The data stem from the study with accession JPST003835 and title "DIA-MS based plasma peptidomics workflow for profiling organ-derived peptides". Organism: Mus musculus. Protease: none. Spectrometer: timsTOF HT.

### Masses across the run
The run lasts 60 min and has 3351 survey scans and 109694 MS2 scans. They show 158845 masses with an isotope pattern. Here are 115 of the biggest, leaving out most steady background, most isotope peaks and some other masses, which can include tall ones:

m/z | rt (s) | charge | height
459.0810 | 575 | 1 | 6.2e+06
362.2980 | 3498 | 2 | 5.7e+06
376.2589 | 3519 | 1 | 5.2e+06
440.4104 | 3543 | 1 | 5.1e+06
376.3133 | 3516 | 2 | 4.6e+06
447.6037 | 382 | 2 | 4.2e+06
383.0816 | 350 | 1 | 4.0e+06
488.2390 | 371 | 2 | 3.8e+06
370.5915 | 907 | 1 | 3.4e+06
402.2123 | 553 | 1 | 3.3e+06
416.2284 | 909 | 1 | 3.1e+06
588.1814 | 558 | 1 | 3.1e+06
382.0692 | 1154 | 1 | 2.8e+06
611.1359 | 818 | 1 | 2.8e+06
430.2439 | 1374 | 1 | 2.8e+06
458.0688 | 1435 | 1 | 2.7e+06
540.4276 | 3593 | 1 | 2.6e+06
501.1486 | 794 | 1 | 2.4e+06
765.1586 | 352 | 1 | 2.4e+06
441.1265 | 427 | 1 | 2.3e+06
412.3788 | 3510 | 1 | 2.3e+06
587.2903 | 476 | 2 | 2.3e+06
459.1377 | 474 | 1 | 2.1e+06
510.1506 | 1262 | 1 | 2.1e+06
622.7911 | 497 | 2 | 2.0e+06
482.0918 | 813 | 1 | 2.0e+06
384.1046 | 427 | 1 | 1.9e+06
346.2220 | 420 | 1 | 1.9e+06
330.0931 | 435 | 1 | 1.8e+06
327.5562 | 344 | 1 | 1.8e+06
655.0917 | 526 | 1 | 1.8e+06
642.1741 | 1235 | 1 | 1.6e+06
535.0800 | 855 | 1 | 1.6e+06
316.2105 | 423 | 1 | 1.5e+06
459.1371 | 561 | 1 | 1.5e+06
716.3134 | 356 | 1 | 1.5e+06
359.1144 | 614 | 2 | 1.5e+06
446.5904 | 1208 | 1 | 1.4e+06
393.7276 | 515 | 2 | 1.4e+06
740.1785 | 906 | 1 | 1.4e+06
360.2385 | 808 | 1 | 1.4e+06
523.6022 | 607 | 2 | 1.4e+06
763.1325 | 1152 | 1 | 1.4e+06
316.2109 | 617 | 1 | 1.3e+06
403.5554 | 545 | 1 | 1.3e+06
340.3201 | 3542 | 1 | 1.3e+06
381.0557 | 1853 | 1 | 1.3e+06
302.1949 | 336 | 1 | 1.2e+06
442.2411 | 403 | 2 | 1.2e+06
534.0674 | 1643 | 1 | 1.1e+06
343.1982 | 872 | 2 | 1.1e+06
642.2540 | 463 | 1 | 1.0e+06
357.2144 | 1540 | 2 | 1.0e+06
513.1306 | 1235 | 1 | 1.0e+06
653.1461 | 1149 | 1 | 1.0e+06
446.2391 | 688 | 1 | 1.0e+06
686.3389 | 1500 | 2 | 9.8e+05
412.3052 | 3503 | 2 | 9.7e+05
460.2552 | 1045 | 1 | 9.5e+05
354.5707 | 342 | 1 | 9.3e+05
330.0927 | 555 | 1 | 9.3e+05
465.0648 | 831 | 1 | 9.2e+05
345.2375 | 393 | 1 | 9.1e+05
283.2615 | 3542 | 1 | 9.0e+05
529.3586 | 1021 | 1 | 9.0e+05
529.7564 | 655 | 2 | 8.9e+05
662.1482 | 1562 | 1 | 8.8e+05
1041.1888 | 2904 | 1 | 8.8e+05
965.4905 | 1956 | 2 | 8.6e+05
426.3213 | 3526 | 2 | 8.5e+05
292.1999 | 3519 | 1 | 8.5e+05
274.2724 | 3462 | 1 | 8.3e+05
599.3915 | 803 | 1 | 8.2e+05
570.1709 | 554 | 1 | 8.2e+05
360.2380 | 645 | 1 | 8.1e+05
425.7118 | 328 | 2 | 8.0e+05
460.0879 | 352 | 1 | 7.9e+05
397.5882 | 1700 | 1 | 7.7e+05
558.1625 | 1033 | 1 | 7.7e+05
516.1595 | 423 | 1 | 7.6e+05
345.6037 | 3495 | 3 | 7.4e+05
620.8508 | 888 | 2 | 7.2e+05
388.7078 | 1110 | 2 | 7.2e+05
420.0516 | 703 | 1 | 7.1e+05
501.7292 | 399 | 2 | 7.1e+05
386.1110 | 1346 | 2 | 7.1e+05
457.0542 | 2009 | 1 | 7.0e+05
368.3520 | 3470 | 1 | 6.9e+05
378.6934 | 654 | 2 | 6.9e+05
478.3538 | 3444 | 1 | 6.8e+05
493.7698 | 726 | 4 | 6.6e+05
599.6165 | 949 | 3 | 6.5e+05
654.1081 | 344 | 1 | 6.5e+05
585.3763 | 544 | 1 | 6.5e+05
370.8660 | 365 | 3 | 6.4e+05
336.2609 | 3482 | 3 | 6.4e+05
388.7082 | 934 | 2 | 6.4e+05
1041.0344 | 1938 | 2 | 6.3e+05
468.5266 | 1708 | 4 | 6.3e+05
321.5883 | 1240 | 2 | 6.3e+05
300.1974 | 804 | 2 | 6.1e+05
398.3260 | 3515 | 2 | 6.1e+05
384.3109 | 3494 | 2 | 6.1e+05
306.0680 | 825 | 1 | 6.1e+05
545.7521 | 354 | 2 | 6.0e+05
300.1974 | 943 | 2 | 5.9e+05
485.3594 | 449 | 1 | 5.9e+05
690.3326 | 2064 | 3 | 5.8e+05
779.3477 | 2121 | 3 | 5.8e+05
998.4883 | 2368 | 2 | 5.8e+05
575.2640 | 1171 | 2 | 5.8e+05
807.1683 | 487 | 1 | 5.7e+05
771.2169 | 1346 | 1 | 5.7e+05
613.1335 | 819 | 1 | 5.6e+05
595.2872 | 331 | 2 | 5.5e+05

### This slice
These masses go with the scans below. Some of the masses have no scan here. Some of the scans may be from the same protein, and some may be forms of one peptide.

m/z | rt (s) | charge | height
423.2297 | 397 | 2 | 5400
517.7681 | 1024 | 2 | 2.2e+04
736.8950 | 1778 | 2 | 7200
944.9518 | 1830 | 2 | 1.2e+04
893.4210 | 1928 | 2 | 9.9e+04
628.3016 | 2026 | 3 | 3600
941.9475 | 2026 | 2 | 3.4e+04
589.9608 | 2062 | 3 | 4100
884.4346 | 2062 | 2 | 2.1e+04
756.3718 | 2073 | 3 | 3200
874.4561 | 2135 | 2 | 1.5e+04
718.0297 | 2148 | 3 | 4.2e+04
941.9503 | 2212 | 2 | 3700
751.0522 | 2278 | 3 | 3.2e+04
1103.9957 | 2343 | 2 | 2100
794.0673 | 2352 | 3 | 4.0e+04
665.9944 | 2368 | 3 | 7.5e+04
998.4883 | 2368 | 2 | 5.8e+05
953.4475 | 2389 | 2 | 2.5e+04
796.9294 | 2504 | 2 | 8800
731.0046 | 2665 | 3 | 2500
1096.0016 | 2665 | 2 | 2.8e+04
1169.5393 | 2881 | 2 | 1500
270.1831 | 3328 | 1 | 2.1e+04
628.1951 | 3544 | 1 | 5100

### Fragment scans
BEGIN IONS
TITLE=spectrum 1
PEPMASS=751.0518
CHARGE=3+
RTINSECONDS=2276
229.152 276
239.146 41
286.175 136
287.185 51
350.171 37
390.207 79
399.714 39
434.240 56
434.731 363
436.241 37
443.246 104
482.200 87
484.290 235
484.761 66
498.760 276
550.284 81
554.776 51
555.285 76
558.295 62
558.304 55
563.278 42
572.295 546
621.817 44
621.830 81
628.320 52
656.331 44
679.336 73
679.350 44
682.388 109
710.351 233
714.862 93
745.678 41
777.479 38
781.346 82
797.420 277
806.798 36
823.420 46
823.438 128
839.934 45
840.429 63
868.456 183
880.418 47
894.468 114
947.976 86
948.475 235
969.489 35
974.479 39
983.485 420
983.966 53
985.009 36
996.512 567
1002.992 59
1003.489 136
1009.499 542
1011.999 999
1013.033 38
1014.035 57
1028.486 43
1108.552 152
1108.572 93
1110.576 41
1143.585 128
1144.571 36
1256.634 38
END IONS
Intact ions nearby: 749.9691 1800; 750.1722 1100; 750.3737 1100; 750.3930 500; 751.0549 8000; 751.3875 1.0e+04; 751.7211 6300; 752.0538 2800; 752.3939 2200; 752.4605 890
Peak identities: 229.152 [y2]; 286.175 [y3]; 710.351 [y7]; 823.438 [y8]; 894.468 [y9]; 1009.499 [y10]; 1108.572 [y11]; 628.320 [y12++]; 484.290 [b4]; 682.388 [b6]; 797.420 [b7]; 868.456 [b8]; 434.731 [b8++]; 996.512 [b9]; 498.760 [b9++]; 1143.585 [b10]; 572.295 [b10++]; 621.830 [b11++]; 679.336 [b12++]; 714.862 [b13++]; 839.934 [b15++]; 947.976 [b17++]; 983.485 [b18++]; 1011.999 [b19++]; 555.285 [y6-H2O]; 390.207 [b7-H2O++]; 974.479 [b18-H2O++]; 1002.992 [b19-H2O++]; 1003.489 [b19-NH3++]; 840.429 [b15++ 13C]
Peptide call: VRLDPTDAQFVDAIHTDAGPI
Reliability: very strong

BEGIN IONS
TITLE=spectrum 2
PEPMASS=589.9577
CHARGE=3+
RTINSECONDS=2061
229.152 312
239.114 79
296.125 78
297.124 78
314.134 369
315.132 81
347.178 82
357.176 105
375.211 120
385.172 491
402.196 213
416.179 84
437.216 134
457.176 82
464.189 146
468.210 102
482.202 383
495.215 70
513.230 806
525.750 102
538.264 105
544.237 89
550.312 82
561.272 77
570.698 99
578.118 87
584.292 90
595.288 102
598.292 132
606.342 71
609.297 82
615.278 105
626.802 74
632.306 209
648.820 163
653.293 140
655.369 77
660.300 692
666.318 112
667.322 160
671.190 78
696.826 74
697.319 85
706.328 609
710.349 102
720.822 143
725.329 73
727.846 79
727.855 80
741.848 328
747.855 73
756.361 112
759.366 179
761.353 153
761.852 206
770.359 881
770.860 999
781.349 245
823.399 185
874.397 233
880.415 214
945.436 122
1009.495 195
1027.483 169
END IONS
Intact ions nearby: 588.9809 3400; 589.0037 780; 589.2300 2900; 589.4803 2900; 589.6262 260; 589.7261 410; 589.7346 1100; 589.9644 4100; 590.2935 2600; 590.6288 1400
Relative to scan 1, this peptide measures about 483.28 Da lighter. Recurring here: scan 1's y2, y7 and y10. Shifted by that mass, divided by the ion's charge: scan 1's b7 to 314.134 (b3 here), b8 to 385.172 (b4 here), b9 to 513.230 (b5 here), b10 to 660.300 (b6 here), b15++ to 598.292 (b11++ here).
Peak identities: 229.152 [y2]; 710.349 [y7]; 1009.495 [y10]; 314.134 [b3]; 385.172 [b4]; 513.230 [b5]; 660.300 [b6]; 759.366 [b7]; 874.397 [b8]; 945.436 [b9]; 598.292 [b11++]; 648.820 [b12++]; 706.328 [b13++]; 741.848 [b14++]; 770.359 [b15++]; 296.125 [b3-H2O]; 495.215 [b5-H2O]; 697.319 [b13-H2O++]; 761.353 [b15-H2O++]; 761.852 [b15-NH3++]; 357.176 [a4]; 632.306 [a6]; 239.114 [internal HT]; 315.132 [internal DAQ]; 416.179 [internal TDAQ]; 437.216 [internal DAIH]; 770.860 [b15++ 13C]
Peptide call: PTDAQFVDAIHTDAGPI
Reliability: very strong

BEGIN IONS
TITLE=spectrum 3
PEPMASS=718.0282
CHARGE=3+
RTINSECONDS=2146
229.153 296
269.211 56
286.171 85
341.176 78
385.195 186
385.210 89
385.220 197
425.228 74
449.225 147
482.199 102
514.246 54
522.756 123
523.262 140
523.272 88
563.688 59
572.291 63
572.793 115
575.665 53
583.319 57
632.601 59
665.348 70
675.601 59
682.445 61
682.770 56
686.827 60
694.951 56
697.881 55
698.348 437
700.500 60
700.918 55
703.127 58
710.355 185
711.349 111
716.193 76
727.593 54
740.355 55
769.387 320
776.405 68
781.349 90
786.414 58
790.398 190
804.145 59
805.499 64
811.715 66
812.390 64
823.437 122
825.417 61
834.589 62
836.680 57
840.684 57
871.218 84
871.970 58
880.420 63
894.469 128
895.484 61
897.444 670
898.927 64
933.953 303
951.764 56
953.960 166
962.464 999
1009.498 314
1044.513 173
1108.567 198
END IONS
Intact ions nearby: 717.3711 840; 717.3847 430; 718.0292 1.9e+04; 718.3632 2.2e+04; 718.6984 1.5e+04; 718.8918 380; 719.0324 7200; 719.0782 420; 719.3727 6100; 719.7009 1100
Against scan 1, the neutral mass is about 99.07 Da lighter. Shared peaks include scan 1's y2, y7, y8, y9, y10 and y11. Moved by the same mass, divided by the ion's charge: that scan's b4 to 385.220 (b3 here), b6 to 583.319 (b5 here), b7 to 698.348 (b6 here), b8 to 769.387 (b7 here), b8++ to 385.195 (b7++ here).
Peak identities: 229.153 [y2]; 710.355 [y7]; 823.437 [y8]; 894.469 [y9]; 1009.498 [y10]; 1108.567 [y11]; 385.220 [b3]; 583.319 [b5]; 698.348 [b6]; 769.387 [b7]; 385.195 [b7++]; 897.444 [b8]; 449.225 [b8++]; 1044.513 [b9]; 522.756 [b9++]; 572.291 [b10++]; 790.398 [b14++]; 933.953 [b17++]; 962.464 [b18++]; 880.420 [b8-NH3]; 514.246 [b9-NH3++]; 953.960 [b18-NH3++]; 523.262 [b9++ 13C]
Peptide call: RLDPTDAQFVDAIHTDAGPI
Reliability: very strong

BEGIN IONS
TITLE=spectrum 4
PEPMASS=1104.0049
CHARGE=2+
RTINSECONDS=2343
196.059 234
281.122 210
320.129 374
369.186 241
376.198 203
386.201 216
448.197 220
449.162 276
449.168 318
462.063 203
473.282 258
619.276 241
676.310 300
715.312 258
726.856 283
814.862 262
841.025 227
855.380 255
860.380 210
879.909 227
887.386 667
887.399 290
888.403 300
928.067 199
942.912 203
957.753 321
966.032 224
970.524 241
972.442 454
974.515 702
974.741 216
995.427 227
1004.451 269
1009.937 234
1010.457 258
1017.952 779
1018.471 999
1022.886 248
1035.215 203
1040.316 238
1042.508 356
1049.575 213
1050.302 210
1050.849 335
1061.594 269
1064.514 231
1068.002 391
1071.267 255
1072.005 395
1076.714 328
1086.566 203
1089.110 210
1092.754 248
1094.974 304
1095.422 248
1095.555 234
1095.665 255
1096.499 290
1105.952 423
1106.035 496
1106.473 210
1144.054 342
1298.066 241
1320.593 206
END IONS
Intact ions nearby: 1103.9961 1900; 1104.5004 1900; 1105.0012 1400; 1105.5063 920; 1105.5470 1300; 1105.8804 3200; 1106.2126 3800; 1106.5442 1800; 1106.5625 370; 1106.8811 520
Peak identities: 320.129 [y3]; 449.168 [y4]; 619.276 [y6]; 676.310 [y7]; 887.399 [y9]; 1320.593 [b12]; 879.909 [b17++]; 1017.952 [b19++]; 814.862 [b16-NH3++]; 1094.974 [precursor-H2O++]; 888.403 [y9 13C]
Peptide call: GMSQTVGHLDFFPNGGIEM[Oxidation]PG
Reliability: strong

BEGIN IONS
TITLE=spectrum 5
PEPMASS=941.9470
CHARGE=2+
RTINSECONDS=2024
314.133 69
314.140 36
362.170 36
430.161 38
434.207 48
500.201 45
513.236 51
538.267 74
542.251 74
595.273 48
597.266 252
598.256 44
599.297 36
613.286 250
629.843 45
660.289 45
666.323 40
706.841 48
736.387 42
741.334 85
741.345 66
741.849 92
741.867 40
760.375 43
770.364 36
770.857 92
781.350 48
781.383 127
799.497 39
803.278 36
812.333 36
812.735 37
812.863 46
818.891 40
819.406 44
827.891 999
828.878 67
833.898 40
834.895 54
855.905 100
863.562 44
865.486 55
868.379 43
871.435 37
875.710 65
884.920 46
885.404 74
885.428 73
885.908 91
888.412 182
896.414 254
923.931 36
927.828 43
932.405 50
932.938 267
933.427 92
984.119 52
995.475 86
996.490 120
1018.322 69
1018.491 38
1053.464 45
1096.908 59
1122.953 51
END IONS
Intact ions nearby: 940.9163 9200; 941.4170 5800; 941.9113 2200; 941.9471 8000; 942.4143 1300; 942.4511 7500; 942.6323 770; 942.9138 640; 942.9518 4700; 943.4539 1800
Peak identities: 597.266 [y6]; 781.383 [y8]; 896.414 [y9]; 995.475 [y10]; 827.891 [y16++]; 885.404 [y17++]; 542.251 [b5]; 613.286 [b6]; 741.345 [b7]; 888.412 [b8]; 855.905 [b16++]; 770.364 [y15-H2O++]; 770.857 [y15-NH3++]; 818.891 [y16-H2O++]; 595.273 [b6-H2O]; 932.938 [precursor-H2O++]; 933.427 [precursor-NH3++]; 314.133 [internal DPT]; 362.170 [internal FVD]; 513.236 [internal PTDAQ]; 885.908 [y17++ 13C]
Peptide call: LDPTDAQFVDAIHTDAGP
Reliability: very strong

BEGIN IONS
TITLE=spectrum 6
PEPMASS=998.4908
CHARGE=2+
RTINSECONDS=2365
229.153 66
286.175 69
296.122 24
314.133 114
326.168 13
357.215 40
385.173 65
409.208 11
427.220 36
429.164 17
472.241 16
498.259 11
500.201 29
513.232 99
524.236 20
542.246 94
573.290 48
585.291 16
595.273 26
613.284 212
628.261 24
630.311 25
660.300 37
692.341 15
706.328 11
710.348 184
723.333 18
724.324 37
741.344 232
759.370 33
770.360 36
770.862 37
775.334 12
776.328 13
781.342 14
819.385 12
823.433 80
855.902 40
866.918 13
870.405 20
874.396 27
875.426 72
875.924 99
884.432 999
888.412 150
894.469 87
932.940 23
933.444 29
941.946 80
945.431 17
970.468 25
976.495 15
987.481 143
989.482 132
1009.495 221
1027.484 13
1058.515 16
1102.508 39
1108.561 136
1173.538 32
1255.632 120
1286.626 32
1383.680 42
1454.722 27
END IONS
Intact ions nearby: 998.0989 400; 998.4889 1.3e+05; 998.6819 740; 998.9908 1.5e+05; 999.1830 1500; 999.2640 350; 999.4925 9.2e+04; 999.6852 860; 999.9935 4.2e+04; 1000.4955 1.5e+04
Relative to scan 5, the neutral mass is about 113.09 Da heavier. Shared peaks include scan 5's b5, b6, b7, b8 and b16++. Shifted by that mass, divided by the ion's charge: scan 5's y6 to 710.348 (y7 here), y8 to 894.469 (y9 here), y9 to 1009.495 (y10 here), y10 to 1108.561 (y11 here), y16++ to 884.432 (y17++ here).
Peak identities: 229.153 [y2]; 286.175 [y3]; 357.215 [y4]; 472.241 [y5]; 573.290 [y6]; 710.348 [y7]; 823.433 [y8]; 894.469 [y9]; 1009.495 [y10]; 1108.561 [y11]; 1255.632 [y12]; 1383.680 [y13]; 1454.722 [y14]; 884.432 [y17++]; 941.946 [y18++]; 326.168 [b3]; 427.220 [b4]; 542.246 [b5]; 613.284 [b6]; 741.344 [b7]; 888.412 [b8]; 987.481 [b9]; 1102.508 [b10]; 1173.538 [b11]; 1286.626 [b12]; 855.902 [b16++]; 932.940 [b18++]; 875.426 [y17-H2O++]; 875.924 [y17-NH3++]; 409.208 [b4-H2O]; 524.236 [b5-H2O]; 595.273 [b6-H2O]; 723.333 [b7-H2O]; 724.324 [b7-NH3]; 870.405 [b8-H2O]; 585.291 [a6]; 989.482 [precursor-H2O++]; 296.122 [internal DPT-H2O]; 314.133 [internal DPT]; 385.173 [internal PTDA]; 429.164 [internal DPTD]; 513.232 [internal PTDAQ]; 660.300 [internal PTDAQF]; 933.444 [b18++ 13C]
Peptide call: LDPTDAQFVDAIHTDAGPI
Reliability: very strong

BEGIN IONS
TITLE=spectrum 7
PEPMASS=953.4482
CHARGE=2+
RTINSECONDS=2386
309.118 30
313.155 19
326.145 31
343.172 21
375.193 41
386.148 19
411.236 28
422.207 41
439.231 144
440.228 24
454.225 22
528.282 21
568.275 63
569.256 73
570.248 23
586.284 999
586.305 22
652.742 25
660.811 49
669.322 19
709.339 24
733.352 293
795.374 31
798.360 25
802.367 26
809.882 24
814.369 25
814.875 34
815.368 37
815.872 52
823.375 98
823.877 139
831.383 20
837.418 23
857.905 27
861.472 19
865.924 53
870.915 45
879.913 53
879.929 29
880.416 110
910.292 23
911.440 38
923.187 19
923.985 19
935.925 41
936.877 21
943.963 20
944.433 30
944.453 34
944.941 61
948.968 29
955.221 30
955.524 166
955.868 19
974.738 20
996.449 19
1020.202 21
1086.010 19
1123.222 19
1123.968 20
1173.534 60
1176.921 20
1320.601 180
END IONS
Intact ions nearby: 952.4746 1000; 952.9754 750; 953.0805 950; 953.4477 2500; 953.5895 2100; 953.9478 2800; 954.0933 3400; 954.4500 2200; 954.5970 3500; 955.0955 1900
Against scan 4, the neutral mass is about 301.11 Da lighter. Recurring here: that scan's b12 and b17++. Moved by the same mass: that scan's y7 to 375.193 (y4 here), y9 to 586.284 (y6 here).
Peak identities: 375.193 [y4]; 586.284 [y6]; 733.352 [y7]; 880.416 [y8]; 798.360 [b8]; 911.440 [b9]; 1173.534 [b11]; 1320.601 [b12]; 660.811 [b12++]; 709.339 [b13++]; 823.375 [b16++]; 879.913 [b17++]; 568.275 [y6-H2O]; 569.256 [y6-NH3]; 386.148 [b4-H2O]; 814.369 [b16-H2O++]; 814.875 [b16-NH3++]; 870.915 [b17-H2O++]; 944.433 [precursor-H2O++]; 944.941 [precursor-NH3++]; 326.145 [internal PNGG]; 439.231 [internal PNGGI]; 823.877 [b16++ 13C]
Peptide call: GMSQTVGHLDFFPNGGIE
Reliability: very strong

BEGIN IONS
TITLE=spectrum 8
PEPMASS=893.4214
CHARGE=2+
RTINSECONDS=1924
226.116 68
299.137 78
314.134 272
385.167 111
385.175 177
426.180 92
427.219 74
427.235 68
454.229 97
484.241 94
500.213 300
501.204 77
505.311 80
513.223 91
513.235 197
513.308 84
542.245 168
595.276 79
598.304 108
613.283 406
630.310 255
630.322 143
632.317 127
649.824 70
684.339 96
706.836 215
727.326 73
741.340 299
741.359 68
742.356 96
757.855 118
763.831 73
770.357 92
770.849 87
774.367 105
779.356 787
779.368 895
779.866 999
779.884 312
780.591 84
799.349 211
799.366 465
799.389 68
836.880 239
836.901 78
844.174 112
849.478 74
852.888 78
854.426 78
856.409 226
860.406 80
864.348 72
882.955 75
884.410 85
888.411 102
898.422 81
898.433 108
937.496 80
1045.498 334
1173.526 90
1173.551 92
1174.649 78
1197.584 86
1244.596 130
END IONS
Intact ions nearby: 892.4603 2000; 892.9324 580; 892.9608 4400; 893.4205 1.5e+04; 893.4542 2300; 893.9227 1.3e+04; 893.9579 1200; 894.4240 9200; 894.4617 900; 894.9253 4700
Relative to scan 5, the neutral mass is about 97.05 Da lighter. The peaks in common include that scan's b5, b6, b7 and b8. Moved by the same mass, divided by the ion's charge: that scan's y6 to 500.213 (y5 here), y8 to 684.339 (y7 here), y9 to 799.366 (y8 here), y10 to 898.422 (y9 here), y16++ to 779.368 (y15++ here).
Peak identities: 500.213 [y5]; 684.339 [y7]; 799.366 [y8]; 898.422 [y9]; 1045.498 [y10]; 1244.596 [y12]; 779.368 [y15++]; 836.880 [y16++]; 427.219 [b4]; 542.245 [b5]; 613.283 [b6]; 741.340 [b7]; 888.411 [b8]; 1173.551 [b11]; 770.357 [y15-H2O++]; 770.849 [y15-NH3++]; 595.276 [b6-H2O]; 884.410 [precursor-H2O++]; 314.134 [internal DPT]; 385.175 [internal PTDA]; 513.235 [internal PTDAQ]; 779.866 [y15++ 13C]
Peptide call: LDPTDAQFVDAIHTDAG
Reliability: very strong

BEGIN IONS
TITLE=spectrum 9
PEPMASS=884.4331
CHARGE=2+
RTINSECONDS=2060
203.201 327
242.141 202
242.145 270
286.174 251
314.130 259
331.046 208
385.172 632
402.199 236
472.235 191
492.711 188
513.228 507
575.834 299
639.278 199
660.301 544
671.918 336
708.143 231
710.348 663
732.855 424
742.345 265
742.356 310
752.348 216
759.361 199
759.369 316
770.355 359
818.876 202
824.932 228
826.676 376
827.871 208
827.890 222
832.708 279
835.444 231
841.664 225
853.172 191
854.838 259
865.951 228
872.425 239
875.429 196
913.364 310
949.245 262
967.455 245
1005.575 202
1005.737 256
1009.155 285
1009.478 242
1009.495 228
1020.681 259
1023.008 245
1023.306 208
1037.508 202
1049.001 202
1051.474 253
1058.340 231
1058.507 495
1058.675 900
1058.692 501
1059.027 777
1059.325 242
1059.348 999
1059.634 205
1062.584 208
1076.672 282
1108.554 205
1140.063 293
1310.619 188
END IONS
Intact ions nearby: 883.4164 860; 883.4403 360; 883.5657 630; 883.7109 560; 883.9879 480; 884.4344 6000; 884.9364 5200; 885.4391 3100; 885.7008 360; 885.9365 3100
Same neutral mass as scan 2, in a different charge state and at about the same time. The peaks in common include that scan's b3, b4, b5, b6, b7, b15++, y7 and y10.
Peak identities: 286.174 [y3]; 472.235 [y5]; 710.348 [y7]; 1009.495 [y10]; 1108.554 [y11]; 314.130 [b3]; 385.172 [b4]; 513.228 [b5]; 660.301 [b6]; 759.369 [b7]; 1058.507 [b10]; 770.355 [b15++]; 818.876 [b16++]; 742.345 [b7-NH3]; 732.855 [b14-H2O++]; 875.429 [precursor-H2O++]
Peptide call: PTDAQFVDAIHTDAGPI
Reliability: very strong

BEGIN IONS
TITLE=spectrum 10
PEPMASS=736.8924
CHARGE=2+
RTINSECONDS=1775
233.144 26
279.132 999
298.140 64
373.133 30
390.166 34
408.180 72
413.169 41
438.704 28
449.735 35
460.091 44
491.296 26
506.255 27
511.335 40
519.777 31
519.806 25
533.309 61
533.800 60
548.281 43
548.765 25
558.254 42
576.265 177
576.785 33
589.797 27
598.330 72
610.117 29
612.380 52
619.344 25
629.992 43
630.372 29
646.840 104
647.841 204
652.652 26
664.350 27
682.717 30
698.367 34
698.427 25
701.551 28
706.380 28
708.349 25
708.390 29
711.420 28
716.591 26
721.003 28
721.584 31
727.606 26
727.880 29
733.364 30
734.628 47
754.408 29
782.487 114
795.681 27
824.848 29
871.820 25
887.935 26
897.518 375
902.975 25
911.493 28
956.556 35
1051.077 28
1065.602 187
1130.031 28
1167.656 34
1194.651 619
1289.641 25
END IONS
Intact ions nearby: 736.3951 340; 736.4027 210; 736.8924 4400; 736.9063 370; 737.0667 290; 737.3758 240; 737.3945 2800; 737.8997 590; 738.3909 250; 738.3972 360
Peak identities: 279.132 [y2]; 408.180 [y3]; 576.265 [y5]; 511.335 [b5]; 612.380 [b6]; 782.487 [b8]; 897.518 [b9]; 1065.602 [b11]; 533.309 [b11++]; 1194.651 [b12]; 390.166 [y3-H2O]; 558.254 [y5-H2O]; 727.880 [precursor-H2O++]; 298.140 [internal PAE]; 413.169 [internal DPAE]
Peptide call: AIGRITGLDPAEPY
Reliability: strong

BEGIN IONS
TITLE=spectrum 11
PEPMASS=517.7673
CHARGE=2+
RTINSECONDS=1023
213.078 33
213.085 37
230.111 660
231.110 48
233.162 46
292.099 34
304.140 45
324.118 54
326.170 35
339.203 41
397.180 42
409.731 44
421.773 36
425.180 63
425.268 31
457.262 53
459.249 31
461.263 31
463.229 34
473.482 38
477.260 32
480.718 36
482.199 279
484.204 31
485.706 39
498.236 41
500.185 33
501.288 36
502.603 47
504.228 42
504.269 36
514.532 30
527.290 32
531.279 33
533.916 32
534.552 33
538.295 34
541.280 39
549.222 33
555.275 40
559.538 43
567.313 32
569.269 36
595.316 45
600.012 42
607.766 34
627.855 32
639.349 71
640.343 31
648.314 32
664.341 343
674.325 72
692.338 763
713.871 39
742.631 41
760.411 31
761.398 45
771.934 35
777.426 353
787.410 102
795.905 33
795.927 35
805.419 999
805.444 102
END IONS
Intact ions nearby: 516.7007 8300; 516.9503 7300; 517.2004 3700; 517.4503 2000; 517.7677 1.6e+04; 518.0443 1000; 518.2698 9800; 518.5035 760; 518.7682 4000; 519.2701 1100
Peak identities: 230.111 [y2]; 425.180 [b4]; 482.199 [b5]; 692.338 [b7]; 805.419 [b8]; 213.085 [y2-NH3]; 326.170 [y3-NH3]; 674.325 [b7-H2O]; 787.410 [b8-H2O]; 397.180 [a4]; 664.341 [a7]; 777.426 [a8]; 339.203 [internal AGPI]
Peptide call: HTDAGPIIPN
Reliability: strong

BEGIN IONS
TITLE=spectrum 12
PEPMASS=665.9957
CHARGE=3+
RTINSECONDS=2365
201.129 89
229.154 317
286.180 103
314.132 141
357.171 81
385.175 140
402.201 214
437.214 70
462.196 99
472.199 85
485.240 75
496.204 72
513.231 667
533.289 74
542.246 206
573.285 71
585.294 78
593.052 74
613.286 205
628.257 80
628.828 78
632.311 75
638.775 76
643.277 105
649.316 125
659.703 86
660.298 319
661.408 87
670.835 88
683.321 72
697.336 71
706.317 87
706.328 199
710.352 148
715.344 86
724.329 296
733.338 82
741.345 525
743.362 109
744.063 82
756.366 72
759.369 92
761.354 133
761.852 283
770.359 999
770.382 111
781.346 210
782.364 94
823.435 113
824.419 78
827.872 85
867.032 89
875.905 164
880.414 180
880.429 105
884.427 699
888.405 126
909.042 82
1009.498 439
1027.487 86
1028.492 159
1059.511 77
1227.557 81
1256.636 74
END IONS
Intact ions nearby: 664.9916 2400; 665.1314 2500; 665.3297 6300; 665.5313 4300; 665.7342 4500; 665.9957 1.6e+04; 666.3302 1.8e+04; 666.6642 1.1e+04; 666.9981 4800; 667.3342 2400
The same neutral mass as scan 6, in a different charge state and at about the same time. Recurring here: scan 6's b7, b8, y2, y3, y6, y7, y8 and y10.
Peak identities: 229.154 [y2]; 286.180 [y3]; 573.285 [y6]; 710.352 [y7]; 823.435 [y8]; 1009.498 [y10]; 542.246 [b5]; 613.286 [b6]; 741.345 [b7]; 888.405 [b8]; 884.427 [b17++]; 724.329 [b7-NH3]; 875.905 [b17-NH3++]; 585.294 [a6]; 385.175 [internal PTDA]; 437.214 [internal DAIH]; 513.231 [internal PTDAQ]; 660.298 [internal PTDAQF]
Peptide call: LDPTDAQFVDAIHTDAGPI
Reliability: very strong

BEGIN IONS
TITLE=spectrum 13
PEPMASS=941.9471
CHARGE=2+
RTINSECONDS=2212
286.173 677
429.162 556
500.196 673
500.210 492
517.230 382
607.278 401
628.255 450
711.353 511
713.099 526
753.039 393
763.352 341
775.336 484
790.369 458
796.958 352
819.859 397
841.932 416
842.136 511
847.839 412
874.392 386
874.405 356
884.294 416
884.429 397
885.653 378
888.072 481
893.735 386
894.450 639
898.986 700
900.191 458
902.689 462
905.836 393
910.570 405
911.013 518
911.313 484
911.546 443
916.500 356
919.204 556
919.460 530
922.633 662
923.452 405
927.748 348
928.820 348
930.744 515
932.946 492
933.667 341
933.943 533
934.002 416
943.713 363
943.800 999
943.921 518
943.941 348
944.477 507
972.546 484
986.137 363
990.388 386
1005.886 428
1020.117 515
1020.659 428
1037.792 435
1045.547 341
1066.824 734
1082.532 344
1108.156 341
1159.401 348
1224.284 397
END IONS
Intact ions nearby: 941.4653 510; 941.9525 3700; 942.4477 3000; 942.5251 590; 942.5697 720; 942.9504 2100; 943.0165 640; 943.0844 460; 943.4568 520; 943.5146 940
Compared with scan 12, this peptide measures about 113.09 Da lighter. The peaks in common include that scan's y3. Shifted by that mass: scan 12's b5 to 429.162 (b4 here), b6 to 500.196 (b5 here), b7 to 628.255 (b6 here), b8 to 775.336 (b7 here).
Peak identities: 286.173 [y3]; 894.450 [y9]; 884.429 [y17++]; 429.162 [b4]; 500.196 [b5]; 628.255 [b6]; 775.336 [b7]; 874.392 [b8]; 790.369 [b15-H2O++]; 932.946 [precursor-H2O++]
Peptide call: DPTDAQFVDAIHTDAGPI
Reliability: strong

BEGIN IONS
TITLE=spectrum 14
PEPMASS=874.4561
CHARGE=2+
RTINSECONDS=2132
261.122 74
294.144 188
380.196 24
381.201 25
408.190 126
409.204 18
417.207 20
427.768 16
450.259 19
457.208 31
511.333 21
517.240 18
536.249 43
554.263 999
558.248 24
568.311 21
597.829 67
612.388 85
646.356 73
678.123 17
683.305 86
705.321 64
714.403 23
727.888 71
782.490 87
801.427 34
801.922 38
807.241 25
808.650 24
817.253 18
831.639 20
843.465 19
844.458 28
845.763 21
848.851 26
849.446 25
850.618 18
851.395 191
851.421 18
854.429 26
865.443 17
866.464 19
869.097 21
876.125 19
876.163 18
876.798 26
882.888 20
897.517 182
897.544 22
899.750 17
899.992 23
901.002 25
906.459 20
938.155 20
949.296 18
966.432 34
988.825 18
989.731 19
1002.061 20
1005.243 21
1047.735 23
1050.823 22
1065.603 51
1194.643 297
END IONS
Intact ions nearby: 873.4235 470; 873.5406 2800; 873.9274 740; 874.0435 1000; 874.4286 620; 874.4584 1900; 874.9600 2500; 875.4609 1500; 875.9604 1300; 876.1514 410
Against scan 10, the neutral mass is about 275.13 Da heavier. Shared peaks include that scan's b5, b6, b8, b9, b11 and b12. Shifted by that mass: scan 10's y2 to 554.263 (y4 here), y3 to 683.305 (y5 here), y5 to 851.395 (y7 here).
Peak identities: 294.144 [y2]; 457.208 [y3]; 554.263 [y4]; 683.305 [y5]; 851.395 [y7]; 966.432 [y8]; 511.333 [b5]; 612.388 [b6]; 782.490 [b8]; 897.517 [b9]; 1065.603 [b11]; 1194.643 [b12]; 597.829 [b12++]; 646.356 [b13++]; 727.888 [b14++]; 801.427 [b15++]; 536.249 [y4-H2O]; 865.443 [precursor-H2O++]; 261.122 [internal PY]; 408.190 [internal PYF]; 705.321 [internal PAEPYF]; 801.922 [b15++ 13C]
Peptide call: AIGRITGLDPAEPYFQ
Reliability: very strong

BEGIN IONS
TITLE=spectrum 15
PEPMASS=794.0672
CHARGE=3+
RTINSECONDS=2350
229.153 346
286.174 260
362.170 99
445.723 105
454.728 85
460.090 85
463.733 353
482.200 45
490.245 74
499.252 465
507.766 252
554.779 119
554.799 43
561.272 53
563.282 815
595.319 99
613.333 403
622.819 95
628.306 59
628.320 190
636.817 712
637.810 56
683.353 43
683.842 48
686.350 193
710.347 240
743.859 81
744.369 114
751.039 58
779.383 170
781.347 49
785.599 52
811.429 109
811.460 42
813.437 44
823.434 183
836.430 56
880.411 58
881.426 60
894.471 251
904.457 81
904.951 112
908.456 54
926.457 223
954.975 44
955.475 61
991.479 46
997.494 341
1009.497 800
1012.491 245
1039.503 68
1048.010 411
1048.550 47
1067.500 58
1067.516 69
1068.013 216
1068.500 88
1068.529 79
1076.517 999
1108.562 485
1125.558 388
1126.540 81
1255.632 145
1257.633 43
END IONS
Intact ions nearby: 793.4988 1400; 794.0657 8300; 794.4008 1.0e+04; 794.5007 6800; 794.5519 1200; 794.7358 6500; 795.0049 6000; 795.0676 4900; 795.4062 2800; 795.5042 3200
Against scan 1, this peptide measures about 129.05 Da heavier. Recurring here: that scan's y2, y3, y7, y8, y9, y10, y11 and y12++. Shifted by that mass, divided by the ion's charge: that scan's b4 to 613.333 (b5 here), b6 to 811.429 (b7 here), b7 to 926.457 (b8 here), b8 to 997.494 (b9 here), b8++ to 499.252 (b9++ here).
Peak identities: 229.153 [y2]; 286.174 [y3]; 710.347 [y7]; 823.434 [y8]; 894.471 [y9]; 1009.497 [y10]; 1108.562 [y11]; 554.779 [y11++]; 1255.632 [y12]; 628.320 [y12++]; 613.333 [b5]; 811.429 [b7]; 926.457 [b8]; 463.733 [b8++]; 997.494 [b9]; 499.252 [b9++]; 1125.558 [b10]; 563.282 [b10++]; 636.817 [b11++]; 686.350 [b12++]; 743.859 [b13++]; 779.383 [b14++]; 904.457 [b16++]; 954.975 [b17++]; 1012.491 [b18++]; 1048.010 [b19++]; 1076.517 [b20++]; 991.479 [y10-H2O]; 683.353 [y13-H2O++]; 683.842 [y13-NH3++]; 595.319 [b5-H2O]; 908.456 [b8-H2O]; 454.728 [b8-H2O++]; 490.245 [b9-H2O++]; 628.306 [b11-NH3++]; 1039.503 [b19-NH3++]; 1067.516 [b20-H2O++]; 1068.013 [b20-NH3++]; 362.170 [internal FVD]; 904.951 [b16++ 13C]; 955.475 [b17++ 13C]
Peptide call: EVRLDPTDAQFVDAIHTDAGPI
Reliability: very strong

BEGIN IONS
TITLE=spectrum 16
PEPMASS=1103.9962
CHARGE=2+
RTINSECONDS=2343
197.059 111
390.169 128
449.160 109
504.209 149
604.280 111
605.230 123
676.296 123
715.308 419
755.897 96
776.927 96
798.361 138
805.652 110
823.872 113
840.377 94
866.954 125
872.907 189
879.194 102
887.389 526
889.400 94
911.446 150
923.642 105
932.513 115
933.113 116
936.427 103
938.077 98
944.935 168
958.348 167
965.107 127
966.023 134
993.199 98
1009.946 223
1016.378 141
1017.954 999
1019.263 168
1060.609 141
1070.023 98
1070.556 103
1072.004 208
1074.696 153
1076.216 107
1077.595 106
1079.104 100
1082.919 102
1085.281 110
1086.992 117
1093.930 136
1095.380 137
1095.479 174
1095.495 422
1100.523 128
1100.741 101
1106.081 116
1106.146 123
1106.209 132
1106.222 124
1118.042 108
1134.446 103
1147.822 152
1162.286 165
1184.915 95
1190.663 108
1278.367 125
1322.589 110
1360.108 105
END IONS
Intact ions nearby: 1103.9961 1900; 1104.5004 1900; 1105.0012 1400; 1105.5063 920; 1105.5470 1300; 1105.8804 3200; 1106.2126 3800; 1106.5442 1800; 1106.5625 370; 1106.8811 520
The same precursor as scan 4 and at about the same time. The peaks in common include that scan's b19++, y7 and y9.
Peak identities: 676.296 [y7]; 887.389 [y9]; 604.280 [b6]; 798.361 [b8]; 911.446 [b9]; 1017.954 [b19++]; 1072.004 [precursor-CH4SO++]; 1095.479 [precursor-NH3++]; 390.169 [internal IEM[Oxidation]]
Peptide call: GMSQTVGHLDFFPNGGIEM[Oxidation]PG
Reliability: strong

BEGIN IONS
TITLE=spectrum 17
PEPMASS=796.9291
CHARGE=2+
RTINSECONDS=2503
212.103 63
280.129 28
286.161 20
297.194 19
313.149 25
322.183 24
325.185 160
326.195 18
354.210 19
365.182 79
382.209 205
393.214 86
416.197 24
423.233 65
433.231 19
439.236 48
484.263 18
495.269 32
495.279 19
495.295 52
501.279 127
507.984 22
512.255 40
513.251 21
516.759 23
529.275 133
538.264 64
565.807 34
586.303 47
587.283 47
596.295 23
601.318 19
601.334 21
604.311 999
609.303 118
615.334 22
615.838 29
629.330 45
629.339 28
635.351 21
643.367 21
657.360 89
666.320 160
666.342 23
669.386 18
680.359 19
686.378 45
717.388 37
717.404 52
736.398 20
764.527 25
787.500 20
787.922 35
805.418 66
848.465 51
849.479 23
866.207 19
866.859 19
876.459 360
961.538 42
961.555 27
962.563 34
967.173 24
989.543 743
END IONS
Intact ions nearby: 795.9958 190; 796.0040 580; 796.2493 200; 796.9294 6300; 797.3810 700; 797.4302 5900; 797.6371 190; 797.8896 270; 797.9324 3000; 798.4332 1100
Peak identities: 280.129 [y3]; 393.214 [y4]; 604.311 [y6]; 717.388 [y7]; 322.183 [b3]; 423.233 [b4]; 538.264 [b5]; 609.303 [b6]; 666.320 [b7]; 876.459 [b9]; 989.543 [b10]; 495.279 [b10++]; 657.360 [b13++]; 587.283 [y6-NH3]; 848.465 [a9]; 787.922 [precursor-H2O++]; 212.103 [internal PN]; 325.185 [internal IPN]; 382.209 [internal PNLG]; 529.275 [internal PNLGF]
Peptide call: AIHTDAGPIIPNLGFG
Reliability: very strong

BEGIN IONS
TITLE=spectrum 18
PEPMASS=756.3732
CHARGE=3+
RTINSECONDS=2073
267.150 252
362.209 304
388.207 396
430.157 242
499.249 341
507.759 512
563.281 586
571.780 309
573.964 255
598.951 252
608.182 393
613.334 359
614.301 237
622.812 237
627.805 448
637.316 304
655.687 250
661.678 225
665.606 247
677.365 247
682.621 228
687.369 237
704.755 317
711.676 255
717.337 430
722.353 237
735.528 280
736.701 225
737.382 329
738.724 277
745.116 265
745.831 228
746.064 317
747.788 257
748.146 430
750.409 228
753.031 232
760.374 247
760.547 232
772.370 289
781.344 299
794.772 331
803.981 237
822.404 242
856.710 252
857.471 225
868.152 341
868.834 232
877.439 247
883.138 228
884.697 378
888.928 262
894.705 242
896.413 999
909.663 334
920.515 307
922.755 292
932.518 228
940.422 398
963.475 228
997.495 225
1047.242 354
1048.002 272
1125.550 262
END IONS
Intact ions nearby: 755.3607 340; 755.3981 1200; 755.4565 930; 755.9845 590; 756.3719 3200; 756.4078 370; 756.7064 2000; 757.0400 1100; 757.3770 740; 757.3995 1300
Against scan 15, the neutral mass is about 113.08 Da lighter. Recurring here: scan 15's b5, b9, b9++, b10, b10++ and b19++. Shifted by that mass, divided by the ion's charge: scan 15's y10 to 896.413 (y9 here), y12++ to 571.780 (y11++ here).
Peak identities: 896.413 [y9]; 571.780 [y11++]; 613.334 [b5]; 997.495 [b9]; 499.249 [b9++]; 1125.550 [b10]; 563.281 [b10++]; 1048.002 [b19++]; 627.805 [b11-H2O++]
Peptide call: EVRLDPTDAQFVDAIHTDAGP
Reliability: strong

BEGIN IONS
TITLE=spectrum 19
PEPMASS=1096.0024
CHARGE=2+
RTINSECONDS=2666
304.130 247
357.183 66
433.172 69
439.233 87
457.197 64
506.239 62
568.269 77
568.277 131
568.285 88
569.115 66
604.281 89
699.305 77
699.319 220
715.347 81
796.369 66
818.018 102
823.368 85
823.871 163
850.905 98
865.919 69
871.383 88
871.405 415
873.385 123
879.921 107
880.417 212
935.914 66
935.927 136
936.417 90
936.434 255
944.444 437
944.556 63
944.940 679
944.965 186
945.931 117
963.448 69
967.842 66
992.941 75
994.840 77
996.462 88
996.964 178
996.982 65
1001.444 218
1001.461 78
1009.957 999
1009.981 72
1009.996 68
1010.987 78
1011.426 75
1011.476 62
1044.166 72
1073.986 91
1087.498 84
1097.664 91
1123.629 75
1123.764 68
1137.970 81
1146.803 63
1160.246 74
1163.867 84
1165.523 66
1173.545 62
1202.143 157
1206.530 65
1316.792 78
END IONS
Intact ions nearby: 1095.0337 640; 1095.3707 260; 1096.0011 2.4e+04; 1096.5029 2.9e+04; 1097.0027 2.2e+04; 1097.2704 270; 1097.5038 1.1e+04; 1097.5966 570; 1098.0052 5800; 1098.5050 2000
Against scan 16, the neutral mass is about 15.99 Da lighter. The peaks in common include that scan's b6. Shifted by that mass, divided by the ion's charge: scan 16's b19++ to 1009.957, y9 to 871.405.
Peak identities: 304.130 [y3]; 433.172 [y4]; 871.405 [y9]; 1165.523 [y11]; 604.281 [b6]; 1173.545 [b11]; 823.368 [b16++]; 879.921 [b17++]; 944.444 [b18++]; 1009.957 [b19++]; 1001.444 [y10-NH3]; 935.927 [b18-NH3++]; 1087.498 [precursor-NH3++]; 439.233 [internal PNGGI]; 506.239 [internal FFPN]; 568.277 [internal PNGGIE]; 823.871 [b16++ 13C]; 880.417 [b17++ 13C]; 936.434 [b18-NH3++ 13C]; 944.940 [b18++ 13C]
Peptide call: GMSQTVGHLDFFPNGGIEMPG
Reliability: strong

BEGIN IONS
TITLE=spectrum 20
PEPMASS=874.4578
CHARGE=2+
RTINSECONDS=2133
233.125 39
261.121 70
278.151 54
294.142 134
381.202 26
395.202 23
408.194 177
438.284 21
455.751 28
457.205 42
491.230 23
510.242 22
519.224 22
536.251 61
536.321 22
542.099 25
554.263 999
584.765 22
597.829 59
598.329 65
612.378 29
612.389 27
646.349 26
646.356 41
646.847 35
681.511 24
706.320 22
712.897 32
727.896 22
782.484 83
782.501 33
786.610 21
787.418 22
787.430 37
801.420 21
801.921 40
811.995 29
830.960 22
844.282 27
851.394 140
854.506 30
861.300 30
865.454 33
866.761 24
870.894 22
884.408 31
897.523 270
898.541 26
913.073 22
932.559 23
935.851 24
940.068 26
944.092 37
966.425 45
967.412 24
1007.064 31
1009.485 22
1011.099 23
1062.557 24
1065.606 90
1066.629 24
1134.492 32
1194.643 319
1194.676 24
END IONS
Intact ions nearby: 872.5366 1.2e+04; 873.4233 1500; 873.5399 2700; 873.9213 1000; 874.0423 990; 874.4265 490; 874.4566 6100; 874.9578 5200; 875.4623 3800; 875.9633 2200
Same precursor as scan 14 and at about the same time. Shared peaks include scan 14's b13++, b14++, b15++, y2, y3, y4, y7 and y8.
Peak identities: 294.142 [y2]; 457.205 [y3]; 554.263 [y4]; 851.394 [y7]; 966.425 [y8]; 612.378 [b6]; 782.484 [b8]; 897.523 [b9]; 1065.606 [b11]; 1194.643 [b12]; 597.829 [b12++]; 646.356 [b13++]; 727.896 [b14++]; 801.420 [b15++]; 536.251 [y4-H2O]; 865.454 [precursor-H2O++]; 408.194 [internal PYF]; 598.329 [b12++ 13C]; 801.921 [b15++ 13C]
Peptide call: AIGRITGLDPAEPYFQ
Reliability: very strong

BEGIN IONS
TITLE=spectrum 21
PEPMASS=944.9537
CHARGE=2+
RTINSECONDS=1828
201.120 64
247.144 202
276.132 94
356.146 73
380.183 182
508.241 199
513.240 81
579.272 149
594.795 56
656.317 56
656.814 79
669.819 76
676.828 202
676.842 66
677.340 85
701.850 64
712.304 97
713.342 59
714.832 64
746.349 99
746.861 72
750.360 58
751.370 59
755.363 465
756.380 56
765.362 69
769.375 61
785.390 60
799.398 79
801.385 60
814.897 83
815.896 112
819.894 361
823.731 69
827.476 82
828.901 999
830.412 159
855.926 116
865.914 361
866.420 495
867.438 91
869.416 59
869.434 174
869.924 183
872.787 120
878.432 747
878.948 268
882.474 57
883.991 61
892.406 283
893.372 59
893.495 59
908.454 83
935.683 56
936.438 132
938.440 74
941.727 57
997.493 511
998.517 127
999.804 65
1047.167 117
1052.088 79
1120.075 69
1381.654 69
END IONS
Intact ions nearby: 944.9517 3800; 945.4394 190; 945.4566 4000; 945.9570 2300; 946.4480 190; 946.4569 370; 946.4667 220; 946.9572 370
Peak identities: 380.183 [y3]; 508.241 [y4]; 579.272 [y5]; 892.406 [y8]; 865.914 [y15++]; 769.375 [b7]; 882.474 [b8]; 997.493 [b9]; 1381.654 [b13]; 755.363 [b14++]; 828.901 [b15++]; 878.432 [b16++]; 751.370 [b7-H2O]; 746.349 [b14-H2O++]; 746.861 [b14-NH3++]; 819.894 [b15-H2O++]; 869.434 [b16-H2O++]; 869.924 [b16-NH3++]; 936.438 [precursor-NH3++]; 247.144 [internal FV]; 276.132 [internal QF]; 356.146 [internal PEE]; 866.420 [y15++ 13C]
Peptide call: GTPEEVRLDPTDAQFVD
Reliability: very strong

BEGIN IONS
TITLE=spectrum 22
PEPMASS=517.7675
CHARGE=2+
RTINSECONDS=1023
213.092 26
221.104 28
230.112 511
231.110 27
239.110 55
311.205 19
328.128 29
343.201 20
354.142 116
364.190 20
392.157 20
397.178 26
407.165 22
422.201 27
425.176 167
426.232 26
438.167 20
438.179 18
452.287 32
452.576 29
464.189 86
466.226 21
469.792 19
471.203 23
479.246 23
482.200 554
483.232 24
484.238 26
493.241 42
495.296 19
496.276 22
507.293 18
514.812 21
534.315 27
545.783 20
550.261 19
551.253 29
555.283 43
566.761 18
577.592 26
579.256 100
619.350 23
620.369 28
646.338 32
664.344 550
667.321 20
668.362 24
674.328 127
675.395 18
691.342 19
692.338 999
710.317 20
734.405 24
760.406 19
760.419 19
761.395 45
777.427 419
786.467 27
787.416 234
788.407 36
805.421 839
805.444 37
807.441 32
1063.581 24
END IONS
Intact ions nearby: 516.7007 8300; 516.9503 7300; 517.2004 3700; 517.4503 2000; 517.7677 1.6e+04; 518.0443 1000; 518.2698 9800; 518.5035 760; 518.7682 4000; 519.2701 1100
Same precursor as scan 11 and at about the same time. Recurring here: that scan's b4, b5, b7, b8 and y2.
Peak identities: 230.112 [y2]; 343.201 [y3]; 239.110 [b2]; 354.142 [b3]; 425.176 [b4]; 482.200 [b5]; 579.256 [b6]; 692.338 [b7]; 805.421 [b8]; 221.104 [b2-H2O]; 407.165 [b4-H2O]; 464.189 [b5-H2O]; 674.328 [b7-H2O]; 787.416 [b8-H2O]; 664.344 [a7]; 777.427 [a8]
Peptide call: HTDAGPIIPN
Reliability: very strong

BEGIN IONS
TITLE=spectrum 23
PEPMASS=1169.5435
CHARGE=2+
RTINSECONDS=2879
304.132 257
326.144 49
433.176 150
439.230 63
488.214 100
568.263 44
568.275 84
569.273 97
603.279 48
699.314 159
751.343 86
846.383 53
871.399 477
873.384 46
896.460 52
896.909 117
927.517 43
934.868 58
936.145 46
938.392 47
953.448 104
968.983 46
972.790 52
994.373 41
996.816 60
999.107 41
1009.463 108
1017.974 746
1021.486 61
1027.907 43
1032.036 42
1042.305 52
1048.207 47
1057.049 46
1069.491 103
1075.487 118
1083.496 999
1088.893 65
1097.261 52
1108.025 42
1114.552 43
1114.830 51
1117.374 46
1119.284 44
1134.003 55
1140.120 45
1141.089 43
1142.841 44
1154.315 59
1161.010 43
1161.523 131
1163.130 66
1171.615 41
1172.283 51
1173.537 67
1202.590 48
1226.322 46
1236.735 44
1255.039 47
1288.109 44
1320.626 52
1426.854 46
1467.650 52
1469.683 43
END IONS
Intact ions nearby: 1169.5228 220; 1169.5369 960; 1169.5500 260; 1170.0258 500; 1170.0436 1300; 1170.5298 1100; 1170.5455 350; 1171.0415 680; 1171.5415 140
Compared with scan 19, this peptide measures about 147.08 Da heavier. Recurring here: that scan's y3, y4 and y9. Moved by the same mass, divided by the ion's charge: that scan's b16++ to 896.909 (b17++ here), b17++ to 953.448 (b18++ here), b18++ to 1017.974 (b19++ here), b19++ to 1083.496 (b20++ here).
Peak identities: 304.132 [y3]; 433.176 [y4]; 603.279 [y6]; 871.399 [y9]; 751.343 [b7]; 1173.537 [b11]; 896.909 [b17++]; 953.448 [b18++]; 1017.974 [b19++]; 1083.496 [b20++]; 1009.463 [b19-NH3++]; 1161.010 [precursor-NH3++]; 326.144 [internal PNGG]; 439.230 [internal PNGGI]; 568.275 [internal PNGGIE]
Peptide call: FGMSQTVGHLDFFPNGGIEMPG
Reliability: strong

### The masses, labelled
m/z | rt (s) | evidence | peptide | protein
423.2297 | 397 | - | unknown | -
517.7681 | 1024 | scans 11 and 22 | HTDAGPIIPN | Pnlip
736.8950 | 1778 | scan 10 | AIGRITGLDPAEPY | Pnlip
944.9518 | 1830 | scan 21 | GTPEEVRLDPTDAQFVD | Pnlip
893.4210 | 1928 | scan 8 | LDPTDAQFVDAIHTDAG | Pnlip
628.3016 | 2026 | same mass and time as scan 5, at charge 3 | LDPTDAQFVDAIHTDAGP | Pnlip
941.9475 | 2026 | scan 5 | LDPTDAQFVDAIHTDAGP | Pnlip
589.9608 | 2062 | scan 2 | PTDAQFVDAIHTDAGPI | Pnlip
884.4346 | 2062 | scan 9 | PTDAQFVDAIHTDAGPI | Pnlip
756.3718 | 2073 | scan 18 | EVRLDPTDAQFVDAIHTDAGP | Pnlip
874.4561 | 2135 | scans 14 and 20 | AIGRITGLDPAEPYFQ | Pnlip
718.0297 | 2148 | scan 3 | RLDPTDAQFVDAIHTDAGPI | Pnlip
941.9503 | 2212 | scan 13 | DPTDAQFVDAIHTDAGPI | Pnlip
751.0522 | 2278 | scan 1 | VRLDPTDAQFVDAIHTDAGPI | Pnlip
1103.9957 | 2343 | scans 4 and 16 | GMSQTVGHLDFFPNGGIEM[Oxidation]PG | Pnlip
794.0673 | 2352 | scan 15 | EVRLDPTDAQFVDAIHTDAGPI | Pnlip
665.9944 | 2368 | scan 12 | LDPTDAQFVDAIHTDAGPI | Pnlip
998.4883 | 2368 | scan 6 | LDPTDAQFVDAIHTDAGPI | Pnlip
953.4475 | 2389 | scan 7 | GMSQTVGHLDFFPNGGIE | Pnlip
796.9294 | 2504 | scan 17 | AIHTDAGPIIPNLGFG | Pnlip
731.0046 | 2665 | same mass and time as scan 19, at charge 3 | GMSQTVGHLDFFPNGGIEMPG | Pnlip
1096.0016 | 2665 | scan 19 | GMSQTVGHLDFFPNGGIEMPG | Pnlip
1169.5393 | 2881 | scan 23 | FGMSQTVGHLDFFPNGGIEMPG | Pnlip
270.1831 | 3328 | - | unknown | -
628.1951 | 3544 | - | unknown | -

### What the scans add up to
- Scans 1, 2, 3, 4, 5, 6, 7, 8, 9, 10, 11, 12, 13, 14, 15, 16, 17, 18, 19, 20, 21, 22 and 23: 17 peptides of Pancreatic triacylglycerol lipase (Pnlip, Q6P8U6). These scans cover residues 185-253 of its 465 residues.